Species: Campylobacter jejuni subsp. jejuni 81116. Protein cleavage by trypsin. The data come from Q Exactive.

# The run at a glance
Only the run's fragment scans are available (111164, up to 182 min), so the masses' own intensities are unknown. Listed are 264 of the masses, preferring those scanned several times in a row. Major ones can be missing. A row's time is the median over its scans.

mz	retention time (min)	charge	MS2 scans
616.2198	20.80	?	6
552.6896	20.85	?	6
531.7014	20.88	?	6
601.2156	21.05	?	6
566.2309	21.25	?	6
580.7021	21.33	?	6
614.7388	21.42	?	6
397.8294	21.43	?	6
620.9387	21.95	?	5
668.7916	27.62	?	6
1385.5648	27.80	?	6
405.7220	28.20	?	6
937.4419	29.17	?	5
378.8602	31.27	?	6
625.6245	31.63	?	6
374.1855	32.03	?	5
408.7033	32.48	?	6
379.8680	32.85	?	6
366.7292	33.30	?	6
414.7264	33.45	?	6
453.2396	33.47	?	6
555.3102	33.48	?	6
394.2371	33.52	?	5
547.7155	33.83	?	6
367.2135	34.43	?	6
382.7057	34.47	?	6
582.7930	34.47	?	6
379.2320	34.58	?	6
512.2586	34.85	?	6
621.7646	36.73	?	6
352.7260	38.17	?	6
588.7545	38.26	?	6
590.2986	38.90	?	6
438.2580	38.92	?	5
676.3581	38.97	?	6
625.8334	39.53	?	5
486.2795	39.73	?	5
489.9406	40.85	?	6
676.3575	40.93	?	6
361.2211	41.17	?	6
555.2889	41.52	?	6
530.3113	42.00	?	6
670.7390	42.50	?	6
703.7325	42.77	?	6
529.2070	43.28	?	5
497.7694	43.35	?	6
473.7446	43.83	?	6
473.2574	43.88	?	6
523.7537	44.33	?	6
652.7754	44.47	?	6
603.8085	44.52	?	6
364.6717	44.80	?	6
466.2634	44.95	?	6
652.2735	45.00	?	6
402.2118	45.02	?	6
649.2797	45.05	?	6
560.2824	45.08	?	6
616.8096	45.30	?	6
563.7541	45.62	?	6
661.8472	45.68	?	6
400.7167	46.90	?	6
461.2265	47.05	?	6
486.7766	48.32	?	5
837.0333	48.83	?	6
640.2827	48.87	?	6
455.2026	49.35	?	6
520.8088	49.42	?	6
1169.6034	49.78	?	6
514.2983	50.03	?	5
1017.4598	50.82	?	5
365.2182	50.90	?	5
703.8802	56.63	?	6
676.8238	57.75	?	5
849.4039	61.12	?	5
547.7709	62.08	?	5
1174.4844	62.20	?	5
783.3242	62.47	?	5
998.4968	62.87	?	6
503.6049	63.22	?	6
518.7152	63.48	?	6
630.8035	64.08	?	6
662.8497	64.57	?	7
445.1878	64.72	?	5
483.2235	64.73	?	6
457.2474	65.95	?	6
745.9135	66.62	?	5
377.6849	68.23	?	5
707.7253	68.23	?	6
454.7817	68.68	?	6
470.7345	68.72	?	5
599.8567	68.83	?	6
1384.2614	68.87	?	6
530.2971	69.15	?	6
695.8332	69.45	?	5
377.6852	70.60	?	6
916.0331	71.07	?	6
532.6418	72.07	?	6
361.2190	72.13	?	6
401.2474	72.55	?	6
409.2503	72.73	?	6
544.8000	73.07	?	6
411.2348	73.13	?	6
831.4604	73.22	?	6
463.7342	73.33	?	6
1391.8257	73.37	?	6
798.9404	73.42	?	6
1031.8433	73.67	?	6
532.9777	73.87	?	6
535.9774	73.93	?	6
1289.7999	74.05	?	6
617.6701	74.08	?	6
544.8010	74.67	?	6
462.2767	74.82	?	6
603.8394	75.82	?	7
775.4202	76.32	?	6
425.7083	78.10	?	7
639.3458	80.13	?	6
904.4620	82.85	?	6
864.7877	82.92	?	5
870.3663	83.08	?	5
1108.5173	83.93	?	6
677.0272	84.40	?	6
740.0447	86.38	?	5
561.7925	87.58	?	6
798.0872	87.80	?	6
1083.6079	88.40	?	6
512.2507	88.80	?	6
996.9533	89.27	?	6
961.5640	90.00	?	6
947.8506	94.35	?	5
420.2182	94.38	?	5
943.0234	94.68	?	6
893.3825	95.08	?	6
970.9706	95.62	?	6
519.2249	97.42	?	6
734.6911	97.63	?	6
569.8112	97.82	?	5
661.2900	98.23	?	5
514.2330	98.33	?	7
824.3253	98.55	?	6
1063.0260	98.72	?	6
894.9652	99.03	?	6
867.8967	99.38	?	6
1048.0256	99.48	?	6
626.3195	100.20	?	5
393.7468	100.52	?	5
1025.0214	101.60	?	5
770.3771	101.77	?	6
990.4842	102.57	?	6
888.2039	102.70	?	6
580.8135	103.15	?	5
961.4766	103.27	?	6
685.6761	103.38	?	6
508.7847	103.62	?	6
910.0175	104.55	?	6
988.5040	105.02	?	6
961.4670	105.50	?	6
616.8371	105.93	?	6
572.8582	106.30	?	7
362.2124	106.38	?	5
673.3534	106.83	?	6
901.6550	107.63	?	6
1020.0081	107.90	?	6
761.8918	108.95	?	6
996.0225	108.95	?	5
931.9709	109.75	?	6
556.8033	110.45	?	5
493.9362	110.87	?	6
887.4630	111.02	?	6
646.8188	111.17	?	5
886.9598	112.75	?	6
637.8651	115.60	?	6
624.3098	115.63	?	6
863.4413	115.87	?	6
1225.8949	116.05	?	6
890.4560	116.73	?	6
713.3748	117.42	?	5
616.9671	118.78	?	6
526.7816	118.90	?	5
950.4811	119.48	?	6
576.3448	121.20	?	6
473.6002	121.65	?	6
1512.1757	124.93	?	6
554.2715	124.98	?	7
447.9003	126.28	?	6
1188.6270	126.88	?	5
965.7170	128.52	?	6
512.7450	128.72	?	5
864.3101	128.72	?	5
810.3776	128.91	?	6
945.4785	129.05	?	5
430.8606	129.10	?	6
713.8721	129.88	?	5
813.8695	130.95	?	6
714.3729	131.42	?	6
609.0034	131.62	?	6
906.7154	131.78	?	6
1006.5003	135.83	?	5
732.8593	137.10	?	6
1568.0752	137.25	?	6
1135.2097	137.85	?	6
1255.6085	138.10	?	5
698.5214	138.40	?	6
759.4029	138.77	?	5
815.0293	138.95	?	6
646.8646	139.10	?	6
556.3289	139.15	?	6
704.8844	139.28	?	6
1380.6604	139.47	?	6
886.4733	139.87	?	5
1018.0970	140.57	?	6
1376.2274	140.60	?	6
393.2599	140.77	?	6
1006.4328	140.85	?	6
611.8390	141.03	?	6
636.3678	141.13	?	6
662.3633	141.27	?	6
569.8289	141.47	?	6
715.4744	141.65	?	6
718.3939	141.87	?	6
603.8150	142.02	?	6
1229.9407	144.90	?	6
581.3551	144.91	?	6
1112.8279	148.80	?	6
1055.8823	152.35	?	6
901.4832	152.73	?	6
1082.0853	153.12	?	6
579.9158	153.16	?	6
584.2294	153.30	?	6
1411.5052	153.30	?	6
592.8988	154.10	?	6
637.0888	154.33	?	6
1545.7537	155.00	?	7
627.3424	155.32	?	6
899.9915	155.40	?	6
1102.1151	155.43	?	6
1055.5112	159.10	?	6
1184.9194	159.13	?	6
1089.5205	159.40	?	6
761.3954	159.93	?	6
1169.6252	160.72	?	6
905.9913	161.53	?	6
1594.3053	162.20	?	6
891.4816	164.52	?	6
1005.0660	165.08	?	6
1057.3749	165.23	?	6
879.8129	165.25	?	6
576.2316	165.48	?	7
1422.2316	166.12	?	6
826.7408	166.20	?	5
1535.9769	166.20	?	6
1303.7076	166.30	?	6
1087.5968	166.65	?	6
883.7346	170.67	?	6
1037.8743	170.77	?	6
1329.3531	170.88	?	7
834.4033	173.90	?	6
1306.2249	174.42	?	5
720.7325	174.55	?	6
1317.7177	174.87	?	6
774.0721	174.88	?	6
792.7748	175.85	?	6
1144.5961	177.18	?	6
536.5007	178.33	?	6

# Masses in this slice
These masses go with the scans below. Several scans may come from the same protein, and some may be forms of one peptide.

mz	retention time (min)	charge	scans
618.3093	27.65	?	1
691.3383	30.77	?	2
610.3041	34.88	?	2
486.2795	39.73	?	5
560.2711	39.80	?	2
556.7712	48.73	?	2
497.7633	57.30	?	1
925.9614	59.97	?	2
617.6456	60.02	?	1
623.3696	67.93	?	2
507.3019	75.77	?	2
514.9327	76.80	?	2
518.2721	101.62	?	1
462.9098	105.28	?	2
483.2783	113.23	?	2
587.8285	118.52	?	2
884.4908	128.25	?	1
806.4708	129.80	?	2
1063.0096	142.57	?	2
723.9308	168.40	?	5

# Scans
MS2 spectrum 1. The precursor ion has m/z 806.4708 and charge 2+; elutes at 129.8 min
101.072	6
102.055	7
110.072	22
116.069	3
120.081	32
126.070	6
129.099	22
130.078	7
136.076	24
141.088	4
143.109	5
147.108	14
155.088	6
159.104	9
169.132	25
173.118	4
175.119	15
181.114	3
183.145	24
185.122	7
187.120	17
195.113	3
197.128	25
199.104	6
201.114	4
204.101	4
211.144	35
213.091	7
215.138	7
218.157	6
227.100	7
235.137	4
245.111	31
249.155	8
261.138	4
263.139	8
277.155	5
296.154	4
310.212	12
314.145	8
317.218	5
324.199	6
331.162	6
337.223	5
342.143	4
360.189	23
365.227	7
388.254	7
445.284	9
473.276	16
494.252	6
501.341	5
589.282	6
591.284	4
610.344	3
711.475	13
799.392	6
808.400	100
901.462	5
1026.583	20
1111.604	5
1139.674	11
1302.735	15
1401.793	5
Matched peaks: 317.218 [y3]; 388.254 [y4]; 501.341 [y5]; 711.475 [y7]; 1026.583 [y10]; 1139.674 [y11]; 1302.735 [y12]; 1401.793 [y13]; 211.144 [b2]; 310.212 [b3]; 473.276 [b4]; 901.462 [b8]; 1111.604 [b10]; 445.284 [a4]; 360.189 [internal-PVY]; 102.055 [E immonium]; 136.076 [Y immonium]
Leading candidate: LPVYIADEPLLAVAK (99%)
From: Cell shape-determining protein MreB (mreB, A0A5T1J0Q1)

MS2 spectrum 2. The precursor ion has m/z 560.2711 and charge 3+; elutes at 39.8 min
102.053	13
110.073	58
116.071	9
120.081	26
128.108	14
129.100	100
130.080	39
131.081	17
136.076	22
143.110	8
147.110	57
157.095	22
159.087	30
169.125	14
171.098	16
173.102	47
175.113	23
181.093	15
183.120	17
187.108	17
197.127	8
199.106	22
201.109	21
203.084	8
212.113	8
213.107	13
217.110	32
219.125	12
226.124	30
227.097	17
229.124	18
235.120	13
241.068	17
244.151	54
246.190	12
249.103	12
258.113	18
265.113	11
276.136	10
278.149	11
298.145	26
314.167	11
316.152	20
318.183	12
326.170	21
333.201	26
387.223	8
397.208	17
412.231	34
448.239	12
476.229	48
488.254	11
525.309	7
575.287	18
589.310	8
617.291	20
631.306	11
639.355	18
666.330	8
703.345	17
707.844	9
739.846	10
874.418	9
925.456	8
Matched peaks: 147.110 [y1]; 488.254 [y4]; 575.287 [y5]; 666.330 [y12²⁺]; 739.846 [y13²⁺]; 925.456 [y9-CH4SO]; 707.844 [y13-CH4SO²⁺]
Leading candidate: VTM(+15.99)VDKDGLESPM(+15.99)PK (65%)
From: Ferrous iron transporter A (B5Y32_09645, A0AAX0NHB3), if the peptide is right

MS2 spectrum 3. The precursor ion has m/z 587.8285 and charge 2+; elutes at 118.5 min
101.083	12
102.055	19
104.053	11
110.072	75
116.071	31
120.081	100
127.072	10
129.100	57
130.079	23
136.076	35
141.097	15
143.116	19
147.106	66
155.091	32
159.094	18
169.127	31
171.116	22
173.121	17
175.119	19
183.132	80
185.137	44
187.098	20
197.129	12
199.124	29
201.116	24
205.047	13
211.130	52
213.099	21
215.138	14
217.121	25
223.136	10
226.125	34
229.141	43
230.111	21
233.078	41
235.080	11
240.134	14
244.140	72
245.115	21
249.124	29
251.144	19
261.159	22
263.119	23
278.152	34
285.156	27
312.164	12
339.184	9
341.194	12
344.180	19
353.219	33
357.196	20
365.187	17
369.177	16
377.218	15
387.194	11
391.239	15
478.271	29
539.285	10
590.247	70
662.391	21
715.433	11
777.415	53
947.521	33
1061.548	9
Matched peaks: 278.152 [y2]; 391.239 [y3]; 478.271 [y4]; 662.391 [y6]; 777.415 [y7]; 947.521 [y9]; 1061.548 [y10]; 285.156 [b3]; 104.053 [M immonium]
Leading candidate: LNGLDALSLMK (90%)
From: Adenylosuccinate synthetase (purA, A8FNG4)

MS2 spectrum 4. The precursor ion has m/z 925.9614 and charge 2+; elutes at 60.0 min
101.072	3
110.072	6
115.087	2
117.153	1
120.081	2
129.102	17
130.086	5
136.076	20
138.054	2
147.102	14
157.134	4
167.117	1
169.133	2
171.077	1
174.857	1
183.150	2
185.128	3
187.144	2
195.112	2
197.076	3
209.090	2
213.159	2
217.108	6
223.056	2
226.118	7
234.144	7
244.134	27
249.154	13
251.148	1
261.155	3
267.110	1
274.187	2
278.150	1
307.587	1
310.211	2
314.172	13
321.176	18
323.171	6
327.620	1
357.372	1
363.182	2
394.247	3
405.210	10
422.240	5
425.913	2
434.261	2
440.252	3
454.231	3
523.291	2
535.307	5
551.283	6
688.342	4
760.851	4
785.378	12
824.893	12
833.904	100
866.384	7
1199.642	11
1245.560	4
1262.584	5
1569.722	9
Matched peaks: 261.155 [y2]; 405.210 [y4]; 866.384 [y9]; 1245.560 [y12]; 785.378 [y15²⁺]; 833.904 [y16²⁺]; 185.128 [b2]; 129.102 [y1-H2O]; 130.086 [y1-NH3]; 824.893 [y16-H2O²⁺]; 167.117 [b2-H2O]; 157.134 [a2]; 195.112 [internal-PP]; 226.118 [internal-PQ]; 251.148 [internal-HL]; 267.110 [internal-EH]; 323.171 [internal-PPQ]; 422.240 [internal-PPQV]; 454.231 [internal-PQVE]; 551.283 [internal-PPQVE]; 688.342 [internal-PPQVEH]; 101.072 [Q immonium]; 110.072 [H immonium]
Leading candidate: ALPPQVEHLSASTDGSNK (90%)
From: Ferrous iron transporter A (B5Y32_09645, A0AAX0NHB3)

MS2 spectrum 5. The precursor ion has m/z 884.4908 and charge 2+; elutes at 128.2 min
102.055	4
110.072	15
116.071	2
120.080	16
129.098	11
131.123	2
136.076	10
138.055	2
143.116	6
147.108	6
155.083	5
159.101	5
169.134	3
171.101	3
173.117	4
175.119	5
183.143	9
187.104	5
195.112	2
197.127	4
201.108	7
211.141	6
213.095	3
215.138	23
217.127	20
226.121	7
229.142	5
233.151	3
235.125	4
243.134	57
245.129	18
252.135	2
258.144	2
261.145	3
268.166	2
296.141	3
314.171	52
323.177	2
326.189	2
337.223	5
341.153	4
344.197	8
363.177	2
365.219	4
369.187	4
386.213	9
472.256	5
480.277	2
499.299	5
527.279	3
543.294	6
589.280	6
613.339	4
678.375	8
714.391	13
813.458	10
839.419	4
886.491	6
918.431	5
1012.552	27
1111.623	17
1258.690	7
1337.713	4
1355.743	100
Matched peaks: 175.119 [y1]; 386.213 [y3]; 499.299 [y4]; 613.339 [y5]; 714.391 [y6]; 813.458 [y7]; 1012.552 [y9]; 1111.623 [y10]; 1258.690 [y11]; 1355.743 [y12]; 678.375 [y12²⁺]; 243.134 [b2]; 314.171 [b3]; 369.187 [y3-NH3]; 215.138 [a2]; 169.134 [internal-VP-CO]; 197.127 [internal-VP]; 245.129 [internal-PF]; 268.166 [internal-AVP]; 344.197 [internal-VPF]; 472.256 [internal-PFVQ]; 543.294 [internal-PFVQA]; 102.055 [E immonium]; 120.080 [F immonium]
Leading candidate: LEAVPFVQAVTNLPNR (99%)
From: Ferrous iron transporter A (B5Y32_09645, A0AAX0NHB3)

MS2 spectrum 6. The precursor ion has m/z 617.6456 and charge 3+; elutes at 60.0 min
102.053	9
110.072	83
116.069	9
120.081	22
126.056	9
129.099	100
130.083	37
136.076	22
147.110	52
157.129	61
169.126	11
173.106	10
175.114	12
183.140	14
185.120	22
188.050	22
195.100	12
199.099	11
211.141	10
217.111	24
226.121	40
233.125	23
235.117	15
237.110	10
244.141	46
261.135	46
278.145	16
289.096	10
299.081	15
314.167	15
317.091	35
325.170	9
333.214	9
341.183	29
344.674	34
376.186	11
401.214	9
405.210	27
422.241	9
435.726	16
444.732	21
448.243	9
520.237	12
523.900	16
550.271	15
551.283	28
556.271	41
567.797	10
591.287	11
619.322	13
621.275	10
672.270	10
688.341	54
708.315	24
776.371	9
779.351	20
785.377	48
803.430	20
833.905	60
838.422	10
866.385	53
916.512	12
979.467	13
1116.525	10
Same neutral mass as scan 4, in a different charge state and at about the same time. The peaks in common include scan 4's y4, y9, y15²⁺ and y16²⁺.
Matched peaks: 147.110 [y1]; 405.210 [y4]; 520.237 [y5]; 621.275 [y6]; 708.315 [y7]; 779.351 [y8]; 866.385 [y9]; 979.467 [y10]; 1116.525 [y11]; 785.377 [y15²⁺]; 833.905 [y16²⁺]; 556.271 [y16³⁺]; 776.371 [y15-H2O²⁺]; 422.241 [internal-PPQV]; 551.283 [internal-PPQVE]; 591.287 [internal-PQVEH]; 688.341 [internal-PPQVEH]; 110.072 [H immonium]
Leading candidate: ALPPQVEHLSASTDGSNK (99%)
From: Ferrous iron transporter A (B5Y32_09645, A0AAX0NHB3)

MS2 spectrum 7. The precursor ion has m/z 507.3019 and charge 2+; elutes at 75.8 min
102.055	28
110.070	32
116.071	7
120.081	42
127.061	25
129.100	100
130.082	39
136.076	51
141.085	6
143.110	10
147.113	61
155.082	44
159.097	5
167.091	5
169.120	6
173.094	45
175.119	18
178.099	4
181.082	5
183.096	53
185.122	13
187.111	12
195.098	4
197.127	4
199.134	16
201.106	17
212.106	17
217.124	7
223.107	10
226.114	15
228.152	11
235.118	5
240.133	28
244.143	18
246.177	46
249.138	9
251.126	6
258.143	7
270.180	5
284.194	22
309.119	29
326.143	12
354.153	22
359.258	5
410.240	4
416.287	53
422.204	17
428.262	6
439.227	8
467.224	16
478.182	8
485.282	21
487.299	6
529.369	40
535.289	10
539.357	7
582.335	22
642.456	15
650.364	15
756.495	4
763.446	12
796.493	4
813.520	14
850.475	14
Matched peaks: 147.113 [y1]; 416.287 [y4]; 529.369 [y5]; 642.456 [y6]; 756.495 [y7]; 813.520 [y8]; 796.493 [y8-NH3]; 467.224 [b5-H2O]; 850.475 [b9-NH3]; 102.055 [a1]; 173.094 [a2]; 270.180 [internal-GIV]
Leading candidate: EAGNIIGIVK (99%)
From: Adenylosuccinate synthetase (purA, A8FNG4)

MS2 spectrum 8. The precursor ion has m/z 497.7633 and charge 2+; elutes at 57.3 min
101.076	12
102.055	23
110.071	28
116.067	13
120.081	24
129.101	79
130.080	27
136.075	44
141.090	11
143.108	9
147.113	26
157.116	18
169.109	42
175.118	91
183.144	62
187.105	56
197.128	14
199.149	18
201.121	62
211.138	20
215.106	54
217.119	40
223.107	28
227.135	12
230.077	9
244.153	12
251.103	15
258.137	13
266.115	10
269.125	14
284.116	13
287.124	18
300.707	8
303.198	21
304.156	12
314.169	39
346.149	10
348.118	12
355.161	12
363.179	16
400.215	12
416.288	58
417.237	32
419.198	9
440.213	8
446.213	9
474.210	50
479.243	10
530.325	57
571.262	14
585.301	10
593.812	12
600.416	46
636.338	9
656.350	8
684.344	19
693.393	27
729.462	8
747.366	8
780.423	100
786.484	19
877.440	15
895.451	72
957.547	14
Matched peaks: 175.118 [y1]; 304.156 [y2]; 530.325 [y4]; 693.393 [y5]; 780.423 [y6]; 895.451 [y7]; 215.106 [b2]; 400.215 [y3-NH3]; 877.440 [y7-H2O]; 187.105 [a2]; 102.055 [E immonium]; 136.075 [Y immonium]
Leading candidate: VDSYIIER (99%)
From: Ferrous iron transporter A (B5Y32_09645, A0AAX0NHB3)

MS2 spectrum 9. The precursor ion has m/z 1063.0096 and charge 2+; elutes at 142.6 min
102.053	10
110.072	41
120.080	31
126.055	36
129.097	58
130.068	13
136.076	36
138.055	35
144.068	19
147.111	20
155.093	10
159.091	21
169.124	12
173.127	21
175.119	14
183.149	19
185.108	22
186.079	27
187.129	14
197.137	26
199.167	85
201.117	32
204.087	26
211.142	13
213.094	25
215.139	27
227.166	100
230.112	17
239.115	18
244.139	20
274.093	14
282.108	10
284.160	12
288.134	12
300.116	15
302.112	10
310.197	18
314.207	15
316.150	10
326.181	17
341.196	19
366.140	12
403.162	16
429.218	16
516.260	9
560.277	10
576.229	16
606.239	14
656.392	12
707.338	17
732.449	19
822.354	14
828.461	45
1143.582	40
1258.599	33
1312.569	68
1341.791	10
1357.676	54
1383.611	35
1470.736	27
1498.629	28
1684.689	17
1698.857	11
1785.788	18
Matched peaks: 147.111 [y1]; 560.277 [y4]; 707.338 [y5]; 822.354 [y6]; 1312.569 [y10]; 1383.611 [y11]; 1498.629 [y12]; 1684.689 [y13]; 1785.788 [y14]; 403.162 [internal-TWD]; 606.239 [internal-PTYED]; 102.053 [E immonium]; 120.080 [F immonium]; 136.076 [Y immonium]; 159.091 [W immonium]
Leading candidate: IILTWDAPTYEDFSYYK (99%)
From: Ferrous iron transporter A (B5Y32_09645, A0AAX0NHB3)

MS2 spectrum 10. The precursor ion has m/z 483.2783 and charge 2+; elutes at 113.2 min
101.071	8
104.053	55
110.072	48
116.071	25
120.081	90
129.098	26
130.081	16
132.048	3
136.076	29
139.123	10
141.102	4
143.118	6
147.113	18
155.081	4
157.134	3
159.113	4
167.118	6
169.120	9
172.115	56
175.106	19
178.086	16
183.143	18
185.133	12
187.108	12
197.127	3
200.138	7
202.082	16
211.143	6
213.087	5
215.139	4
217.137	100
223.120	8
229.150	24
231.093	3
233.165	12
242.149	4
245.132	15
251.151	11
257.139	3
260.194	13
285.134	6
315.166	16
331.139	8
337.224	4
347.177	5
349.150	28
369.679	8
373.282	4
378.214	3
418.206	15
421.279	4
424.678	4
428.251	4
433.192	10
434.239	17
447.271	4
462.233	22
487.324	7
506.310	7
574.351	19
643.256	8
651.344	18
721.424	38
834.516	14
Matched peaks: 147.113 [y1]; 260.194 [y2]; 373.282 [y3]; 487.324 [y4]; 574.351 [y5]; 721.424 [y6]; 834.516 [y7]; 245.132 [b2]; 217.137 [a2]; 315.166 [internal-SNL]; 331.139 [internal-FSN-H2O]; 349.150 [internal-FSN]; 428.251 [internal-SNLI]; 462.233 [internal-LFSN]; 104.053 [M immonium]; 120.081 [F immonium]
Leading candidate: MLFSNLIK (99%)
From: Aminopyrimidine aminohydrolase (tenA, A0A624K0L2)

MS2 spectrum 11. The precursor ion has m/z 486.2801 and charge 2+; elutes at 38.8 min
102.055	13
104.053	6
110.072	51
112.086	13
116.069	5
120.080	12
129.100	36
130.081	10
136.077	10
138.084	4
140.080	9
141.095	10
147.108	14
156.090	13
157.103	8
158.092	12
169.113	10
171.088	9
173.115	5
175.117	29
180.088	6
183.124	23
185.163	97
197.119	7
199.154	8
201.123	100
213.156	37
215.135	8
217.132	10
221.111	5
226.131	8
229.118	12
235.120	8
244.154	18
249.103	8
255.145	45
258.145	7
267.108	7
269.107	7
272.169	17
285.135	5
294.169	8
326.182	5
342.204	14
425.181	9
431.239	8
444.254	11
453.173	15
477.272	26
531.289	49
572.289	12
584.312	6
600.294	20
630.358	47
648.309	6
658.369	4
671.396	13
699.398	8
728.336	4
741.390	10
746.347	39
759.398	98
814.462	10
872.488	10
Matched peaks: 175.117 [y1]; 272.169 [y2]; 444.254 [y4]; 531.289 [y5]; 630.358 [y6]; 759.398 [y7]; 872.488 [y8]; 213.156 [b2]; 342.204 [b3]; 158.092 [y1-NH3]; 255.145 [y2-NH3]; 326.182 [y3-NH3]; 741.390 [y7-H2O]; 185.163 [a2]; 477.272 [precursor-H2O²⁺]; 201.123 [internal-EV-CO]; 229.118 [internal-EV]; 102.055 [E immonium]; 112.086 [R-NH3 immonium]
Leading candidate: VIEVSTAPR (99%)
From: Ferrous iron transporter A (B5Y32_09645, A0AAX0NHB3)

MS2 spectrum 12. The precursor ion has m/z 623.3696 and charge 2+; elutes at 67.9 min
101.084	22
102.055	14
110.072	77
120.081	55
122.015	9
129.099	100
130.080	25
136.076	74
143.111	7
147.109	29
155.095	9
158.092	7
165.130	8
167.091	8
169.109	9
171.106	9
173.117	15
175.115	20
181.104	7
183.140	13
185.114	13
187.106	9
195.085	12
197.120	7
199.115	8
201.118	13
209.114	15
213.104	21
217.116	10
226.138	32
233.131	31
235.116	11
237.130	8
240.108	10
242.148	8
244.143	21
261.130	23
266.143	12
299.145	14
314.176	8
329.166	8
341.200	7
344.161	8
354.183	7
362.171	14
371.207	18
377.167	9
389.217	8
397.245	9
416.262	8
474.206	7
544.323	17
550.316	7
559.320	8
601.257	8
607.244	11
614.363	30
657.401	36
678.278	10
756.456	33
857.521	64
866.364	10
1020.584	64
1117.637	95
Matched peaks: 175.115 [y1]; 416.262 [y4]; 544.323 [y5]; 657.401 [y6]; 857.521 [y8]; 1020.584 [y9]; 1117.637 [y10]; 559.320 [y10²⁺]; 389.217 [b3]; 158.092 [y1-NH3]; 550.316 [y10-H2O²⁺]; 371.207 [b3-H2O]; 614.363 [precursor-H2O²⁺]; 242.148 [internal-LAG]; 344.161 [internal-PYT-H2O]; 362.171 [internal-PYT]; 136.076 [Y immonium]
Leading candidate: KPYTVLQLAGR (99%)
From: Cytochrome-c oxidase, cbb3-type subunit II (ccoO, A0A5T1D1W3)

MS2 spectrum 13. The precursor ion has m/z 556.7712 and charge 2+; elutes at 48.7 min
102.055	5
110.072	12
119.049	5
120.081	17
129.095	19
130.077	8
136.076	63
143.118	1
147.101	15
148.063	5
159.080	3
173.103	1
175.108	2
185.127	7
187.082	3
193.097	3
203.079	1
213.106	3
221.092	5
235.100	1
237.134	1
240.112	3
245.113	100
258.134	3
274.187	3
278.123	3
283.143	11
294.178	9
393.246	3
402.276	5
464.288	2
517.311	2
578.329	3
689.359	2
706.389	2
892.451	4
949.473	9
Matched peaks: 294.178 [y2]; 393.246 [y3]; 464.288 [y4]; 578.329 [y5]; 706.389 [y6]; 892.451 [y8]; 949.473 [y9]; 221.092 [b2]; 689.359 [y6-NH3]; 203.079 [b2-H2O]; 193.097 [a2]; 102.055 [E immonium]; 120.081 [F immonium]; 136.076 [Y immonium]
Leading candidate: YGGEQNAVFK (99%)
From: Ferrous iron transporter A (B5Y32_09645, A0AAX0NHB3)

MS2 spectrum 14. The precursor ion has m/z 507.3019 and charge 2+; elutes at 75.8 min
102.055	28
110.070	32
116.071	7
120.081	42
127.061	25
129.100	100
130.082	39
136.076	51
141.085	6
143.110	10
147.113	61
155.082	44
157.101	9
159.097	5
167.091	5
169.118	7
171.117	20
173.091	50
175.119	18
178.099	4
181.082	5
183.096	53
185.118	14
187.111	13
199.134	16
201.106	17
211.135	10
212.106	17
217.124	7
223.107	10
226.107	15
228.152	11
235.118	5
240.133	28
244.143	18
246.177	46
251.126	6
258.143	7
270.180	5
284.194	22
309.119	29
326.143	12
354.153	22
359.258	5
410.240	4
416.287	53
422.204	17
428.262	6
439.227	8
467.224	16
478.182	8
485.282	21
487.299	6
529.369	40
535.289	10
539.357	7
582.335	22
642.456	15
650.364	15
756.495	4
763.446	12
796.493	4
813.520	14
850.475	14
Same precursor as scan 7 and at about the same time. Recurring here: scan 7's y1, y4, y5, y6, y7 and y8.
Matched peaks: 147.113 [y1]; 416.287 [y4]; 529.369 [y5]; 642.456 [y6]; 756.495 [y7]; 813.520 [y8]; 796.493 [y8-NH3]; 467.224 [b5-H2O]; 850.475 [b9-NH3]; 102.055 [a1]; 173.091 [a2]; 270.180 [internal-GIV]
Leading candidate: EAGNIIGIVK (99%)
From: Adenylosuccinate synthetase (purA, A8FNG4)

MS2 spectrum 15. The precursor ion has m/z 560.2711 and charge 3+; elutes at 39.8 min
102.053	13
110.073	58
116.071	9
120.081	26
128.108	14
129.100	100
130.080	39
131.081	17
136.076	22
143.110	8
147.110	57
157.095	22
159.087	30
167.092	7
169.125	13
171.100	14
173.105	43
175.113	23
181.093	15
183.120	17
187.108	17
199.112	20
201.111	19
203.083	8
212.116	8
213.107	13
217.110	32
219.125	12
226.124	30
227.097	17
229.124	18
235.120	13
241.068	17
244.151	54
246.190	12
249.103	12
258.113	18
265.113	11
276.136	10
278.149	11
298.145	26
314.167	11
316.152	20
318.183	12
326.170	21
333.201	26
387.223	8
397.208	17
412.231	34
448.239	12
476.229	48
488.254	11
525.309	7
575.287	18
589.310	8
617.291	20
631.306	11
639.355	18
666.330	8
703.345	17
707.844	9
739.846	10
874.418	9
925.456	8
Matched peaks: 147.110 [y1]; 488.254 [y4]; 575.287 [y5]; 666.330 [y12²⁺]; 739.846 [y13²⁺]; 925.456 [y9-CH4SO]; 707.844 [y13-CH4SO²⁺]
Leading candidate: VTM(+15.99)VDKDGLESPM(+15.99)PK (65%)
From: Ferrous iron transporter A (B5Y32_09645, A0AAX0NHB3), if the peptide is right

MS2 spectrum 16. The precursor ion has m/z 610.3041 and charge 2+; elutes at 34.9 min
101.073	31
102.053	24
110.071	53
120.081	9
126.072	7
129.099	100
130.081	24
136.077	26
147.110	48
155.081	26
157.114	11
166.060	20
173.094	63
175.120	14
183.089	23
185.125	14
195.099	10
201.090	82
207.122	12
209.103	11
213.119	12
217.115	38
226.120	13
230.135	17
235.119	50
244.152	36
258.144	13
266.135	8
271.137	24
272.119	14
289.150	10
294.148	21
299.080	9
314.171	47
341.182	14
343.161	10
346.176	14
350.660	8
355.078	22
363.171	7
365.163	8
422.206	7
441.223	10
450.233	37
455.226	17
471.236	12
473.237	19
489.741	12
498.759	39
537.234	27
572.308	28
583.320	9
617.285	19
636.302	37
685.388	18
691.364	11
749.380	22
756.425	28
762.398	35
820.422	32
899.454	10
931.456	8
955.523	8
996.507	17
Matched peaks: 147.110 [y1]; 294.148 [y2]; 422.206 [y3]; 537.234 [y4]; 636.302 [y5]; 749.380 [y6]; 820.422 [y7]; 201.090 [b2]; 473.237 [y4-CH4SO]; 685.388 [y6-CH4SO]; 756.425 [y7-CH4SO]; 931.456 [y8-NH3]; 955.523 [y9-CH4SO]; 173.094 [a2]; 343.161 [internal-VDQ]; 102.053 [E immonium]
Leading candidate: AEAQAIVDQM(+15.99)K (99%)
From: Cytochrome-c oxidase, cbb3-type subunit II (ccoO, A0A5T1D1W3)

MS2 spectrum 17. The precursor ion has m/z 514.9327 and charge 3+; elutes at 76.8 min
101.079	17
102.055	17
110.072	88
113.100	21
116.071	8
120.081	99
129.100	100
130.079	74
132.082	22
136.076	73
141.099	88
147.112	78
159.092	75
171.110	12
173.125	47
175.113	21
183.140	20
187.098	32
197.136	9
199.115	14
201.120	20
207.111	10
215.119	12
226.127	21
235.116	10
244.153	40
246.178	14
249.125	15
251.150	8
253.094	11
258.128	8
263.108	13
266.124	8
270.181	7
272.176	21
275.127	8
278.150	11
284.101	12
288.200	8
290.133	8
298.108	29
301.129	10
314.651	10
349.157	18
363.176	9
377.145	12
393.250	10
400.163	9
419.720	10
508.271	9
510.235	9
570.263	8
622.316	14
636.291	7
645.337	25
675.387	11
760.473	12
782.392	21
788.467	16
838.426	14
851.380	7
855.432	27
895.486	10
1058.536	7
Matched peaks: 147.112 [y1]; 246.178 [y2]; 393.250 [y3]; 508.271 [y4]; 645.337 [y5]; 782.392 [y6]; 895.486 [y7]; 1058.536 [y8]; 622.316 [y10²⁺]; 272.176 [a2]; 400.163 [internal-HDF]; 110.072 [H immonium]; 120.081 [F immonium]; 136.076 [Y immonium]; 159.092 [W immonium]
Leading candidate: IWNAYLHHDFVK (99%)
From: Aminopyrimidine aminohydrolase (tenA, A0A624K0L2)

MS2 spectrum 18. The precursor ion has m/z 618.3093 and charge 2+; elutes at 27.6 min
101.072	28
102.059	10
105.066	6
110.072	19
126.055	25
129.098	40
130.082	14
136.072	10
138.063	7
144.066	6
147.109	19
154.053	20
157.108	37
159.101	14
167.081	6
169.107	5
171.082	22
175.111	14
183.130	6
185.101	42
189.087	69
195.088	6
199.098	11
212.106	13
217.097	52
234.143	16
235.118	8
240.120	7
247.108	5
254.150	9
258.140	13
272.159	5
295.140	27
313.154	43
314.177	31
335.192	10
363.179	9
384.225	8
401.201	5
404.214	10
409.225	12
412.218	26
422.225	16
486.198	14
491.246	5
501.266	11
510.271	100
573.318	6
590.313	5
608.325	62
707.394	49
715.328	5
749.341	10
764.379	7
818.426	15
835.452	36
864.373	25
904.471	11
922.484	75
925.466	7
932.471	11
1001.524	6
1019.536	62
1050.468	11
Matched peaks: 234.143 [y2]; 335.192 [y3]; 422.225 [y4]; 608.325 [y6]; 707.394 [y7]; 835.452 [y8]; 922.484 [y9]; 1019.536 [y10]; 510.271 [y10²⁺]; 404.214 [y4-H2O]; 491.246 [y5-H2O]; 590.313 [y6-H2O]; 818.426 [y8-NH3]; 409.225 [y8-H2O²⁺]; 904.471 [y9-H2O]; 1001.524 [y10-H2O]; 501.266 [y10-H2O²⁺]; 189.087 [a2]; 412.218 [internal-PSQV]; 101.072 [Q immonium]
Leading candidate: SEPSQVVSSTSK (99%)
From: Ferrous iron transporter A (B5Y32_09645, A0AAX0NHB3)

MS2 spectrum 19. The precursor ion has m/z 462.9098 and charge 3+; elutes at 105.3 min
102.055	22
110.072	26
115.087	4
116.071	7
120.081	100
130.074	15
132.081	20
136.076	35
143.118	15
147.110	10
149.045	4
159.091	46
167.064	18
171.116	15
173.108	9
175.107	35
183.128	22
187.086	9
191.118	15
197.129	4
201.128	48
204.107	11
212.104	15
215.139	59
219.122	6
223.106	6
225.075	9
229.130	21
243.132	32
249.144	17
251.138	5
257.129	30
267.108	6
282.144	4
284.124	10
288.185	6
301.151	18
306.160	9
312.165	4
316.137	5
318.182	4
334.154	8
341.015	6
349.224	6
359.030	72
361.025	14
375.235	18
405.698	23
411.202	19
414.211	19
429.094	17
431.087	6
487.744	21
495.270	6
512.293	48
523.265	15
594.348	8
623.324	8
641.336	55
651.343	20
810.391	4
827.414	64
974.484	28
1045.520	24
Matched peaks: 375.235 [y3]; 512.293 [y4]; 641.336 [y5]; 827.414 [y6]; 414.211 [y6²⁺]; 974.484 [y7]; 487.744 [y7²⁺]; 1045.520 [y8]; 523.265 [y8²⁺]; 243.132 [b2]; 495.270 [y4-NH3]; 623.324 [y5-H2O]; 312.165 [y5-H2O²⁺]; 810.391 [y6-NH3]; 405.698 [y6-NH3²⁺]; 215.139 [a2]; 267.108 [internal-EH]; 306.160 [internal-FW-CO]; 318.182 [internal-VAF]; 334.154 [internal-FW]; 102.055 [E immonium]; 110.072 [H immonium]; 120.081 [F immonium]; 159.091 [W immonium]
Leading candidate: LEVAFWEHSLR (99%)
From: Aminopyrimidine aminohydrolase (tenA, A0A624K0L2)

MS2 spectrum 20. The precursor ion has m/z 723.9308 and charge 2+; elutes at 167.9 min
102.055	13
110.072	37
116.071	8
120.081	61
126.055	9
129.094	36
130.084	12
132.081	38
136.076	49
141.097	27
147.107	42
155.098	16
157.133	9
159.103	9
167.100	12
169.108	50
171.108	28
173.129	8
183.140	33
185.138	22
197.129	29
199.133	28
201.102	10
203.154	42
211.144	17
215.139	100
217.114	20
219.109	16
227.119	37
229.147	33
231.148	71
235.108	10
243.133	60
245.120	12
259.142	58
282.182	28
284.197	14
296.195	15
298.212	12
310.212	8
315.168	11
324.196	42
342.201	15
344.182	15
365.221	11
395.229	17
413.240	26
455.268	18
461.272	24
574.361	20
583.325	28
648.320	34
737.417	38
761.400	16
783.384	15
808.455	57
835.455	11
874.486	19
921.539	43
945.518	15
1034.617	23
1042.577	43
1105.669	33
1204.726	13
Matched peaks: 461.272 [y4]; 574.361 [y5]; 737.417 [y6]; 808.455 [y7]; 921.539 [y8]; 1034.617 [y9]; 1105.669 [y10]; 1204.726 [y11]; 243.133 [b2]; 342.201 [b3]; 413.240 [b4]; 130.084 [y1-NH3]; 324.196 [b3-H2O]; 395.229 [b4-H2O]; 102.055 [a1]; 215.139 [a2]; 284.197 [internal-IVA]; 298.212 [internal-ALI]; 315.168 [internal-LNS]; 136.076 [Y immonium]
Leading candidate: EIVALIAYLNSLK (99%)
From: Cytochrome-c oxidase, cbb3-type subunit II (ccoO, A0A5T1D1W3)

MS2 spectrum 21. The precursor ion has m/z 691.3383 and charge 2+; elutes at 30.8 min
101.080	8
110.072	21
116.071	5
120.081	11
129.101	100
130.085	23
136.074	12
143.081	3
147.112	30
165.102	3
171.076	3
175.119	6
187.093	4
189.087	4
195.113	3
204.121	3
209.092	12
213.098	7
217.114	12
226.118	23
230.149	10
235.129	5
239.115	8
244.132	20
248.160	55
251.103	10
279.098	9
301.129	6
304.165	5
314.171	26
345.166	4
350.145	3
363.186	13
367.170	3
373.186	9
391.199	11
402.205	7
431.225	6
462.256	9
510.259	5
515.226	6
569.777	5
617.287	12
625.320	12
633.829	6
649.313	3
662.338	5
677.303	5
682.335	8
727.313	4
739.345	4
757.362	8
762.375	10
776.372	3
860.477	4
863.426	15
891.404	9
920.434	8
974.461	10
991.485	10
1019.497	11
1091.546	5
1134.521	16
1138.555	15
Matched peaks: 147.112 [y1]; 248.160 [y2]; 363.186 [y3]; 462.256 [y4]; 625.320 [y5]; 762.375 [y6]; 863.426 [y7]; 991.485 [y8]; 1138.555 [y9]; 569.777 [y9²⁺]; 633.829 [y10²⁺]; 244.132 [b2]; 391.199 [b3]; 757.362 [b6]; 920.434 [b7]; 1019.497 [b8]; 1134.521 [b9]; 129.101 [y1-H2O]; 130.085 [y1-NH3]; 230.149 [y2-H2O]; 974.461 [y8-NH3]; 226.118 [b2-H2O]; 373.186 [b3-H2O]; 739.345 [b6-H2O]; 682.335 [precursor-H2O²⁺]; 239.115 [internal-TH]; 301.129 [internal-HY]; 367.170 [internal-QTH]; 515.226 [internal-HYVD]; 110.072 [H immonium]; 120.081 [F immonium]; 136.074 [Y immonium]
Leading candidate: DKFQTHYVDTK (99%)
From: Ferrous iron transporter A (B5Y32_09645, A0AAX0NHB3)

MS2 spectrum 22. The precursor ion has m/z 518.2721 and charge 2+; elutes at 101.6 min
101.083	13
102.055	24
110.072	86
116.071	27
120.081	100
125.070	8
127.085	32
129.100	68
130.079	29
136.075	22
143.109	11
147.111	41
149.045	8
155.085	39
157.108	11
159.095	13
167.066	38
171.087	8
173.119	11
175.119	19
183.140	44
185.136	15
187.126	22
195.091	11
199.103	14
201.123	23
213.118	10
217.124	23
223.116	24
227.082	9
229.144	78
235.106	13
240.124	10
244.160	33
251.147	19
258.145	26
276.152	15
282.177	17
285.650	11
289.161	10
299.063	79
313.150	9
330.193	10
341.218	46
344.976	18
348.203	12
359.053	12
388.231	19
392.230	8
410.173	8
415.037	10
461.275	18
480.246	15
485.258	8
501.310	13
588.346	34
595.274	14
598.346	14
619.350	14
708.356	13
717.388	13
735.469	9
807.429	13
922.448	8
Matched peaks: 147.111 [y1]; 276.152 [y2]; 480.246 [y4]; 595.274 [y5]; 708.356 [y6]; 807.429 [y7]; 922.448 [y8]; 258.145 [y2-H2O]; 201.123 [a2]; 102.055 [E immonium]; 120.081 [F immonium]
Leading candidate: LDVLDGFEK (99%)
From: Adenylosuccinate synthetase (purA, A8FNG4)

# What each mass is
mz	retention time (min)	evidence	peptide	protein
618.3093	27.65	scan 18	SEPSQVVSSTSK	Ferrous iron transporter A (A0AAX0NHB3)
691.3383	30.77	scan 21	DKFQTHYVDTK	Ferrous iron transporter A (A0AAX0NHB3)
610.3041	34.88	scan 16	AEAQAIVDQM(+15.99)K	ccoO
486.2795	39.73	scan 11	VIEVSTAPR	Ferrous iron transporter A (A0AAX0NHB3)
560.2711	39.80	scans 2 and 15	VTM(+15.99)VDKDGLESPM(+15.99)PK (uncertain)	Ferrous iron transporter A (A0AAX0NHB3), if the peptide is right
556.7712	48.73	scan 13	YGGEQNAVFK	Ferrous iron transporter A (A0AAX0NHB3)
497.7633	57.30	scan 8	VDSYIIER	Ferrous iron transporter A (A0AAX0NHB3)
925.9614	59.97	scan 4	ALPPQVEHLSASTDGSNK	Ferrous iron transporter A (A0AAX0NHB3)
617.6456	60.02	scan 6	ALPPQVEHLSASTDGSNK	Ferrous iron transporter A (A0AAX0NHB3)
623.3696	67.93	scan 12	KPYTVLQLAGR	ccoO
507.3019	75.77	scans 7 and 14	EAGNIIGIVK	purA
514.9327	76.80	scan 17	IWNAYLHHDFVK	tenA
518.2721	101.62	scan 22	LDVLDGFEK	purA
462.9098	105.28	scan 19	LEVAFWEHSLR	tenA
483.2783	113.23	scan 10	MLFSNLIK	tenA
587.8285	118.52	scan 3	LNGLDALSLMK	purA
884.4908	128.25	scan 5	LEAVPFVQAVTNLPNR	Ferrous iron transporter A (A0AAX0NHB3)
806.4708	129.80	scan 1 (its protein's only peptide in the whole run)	LPVYIADEPLLAVAK	mreB (rests on one peptide)
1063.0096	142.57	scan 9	IILTWDAPTYEDFSYYK	Ferrous iron transporter A (A0AAX0NHB3)
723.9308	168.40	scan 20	EIVALIAYLNSLK	ccoO

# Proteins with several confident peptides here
- Scans 3, 7, 14 and 22: 3 peptides of Adenylosuccinate synthetase (purA, A8FNG4). These scans cover residues 254-263 and 317-336 of its 416 residues.
- Scans 4, 5, 6, 8, 9, 11, 13, 18 and 21: 8 peptides of Ferrous iron transporter A (B5Y32_09645, A0AAX0NHB3). These scans cover residues 91-101, 127-151, 164-171, 218-264 and 360-369 of its 419 residues. Scans 2 and 15 may belong here too.
- Scans 10, 17 and 19: 3 peptides of Aminopyrimidine aminohydrolase (tenA, A0A624K0L2). These scans cover residues 2-9, 14-25 and 207-217 of its 222 residues.
- Scans 12, 16 and 20: 3 peptides of Cytochrome-c oxidase, cbb3-type subunit II (ccoO, A0A5T1D1W3). These scans cover residues 43-53, 184-194 and 209-221 of its 221 residues.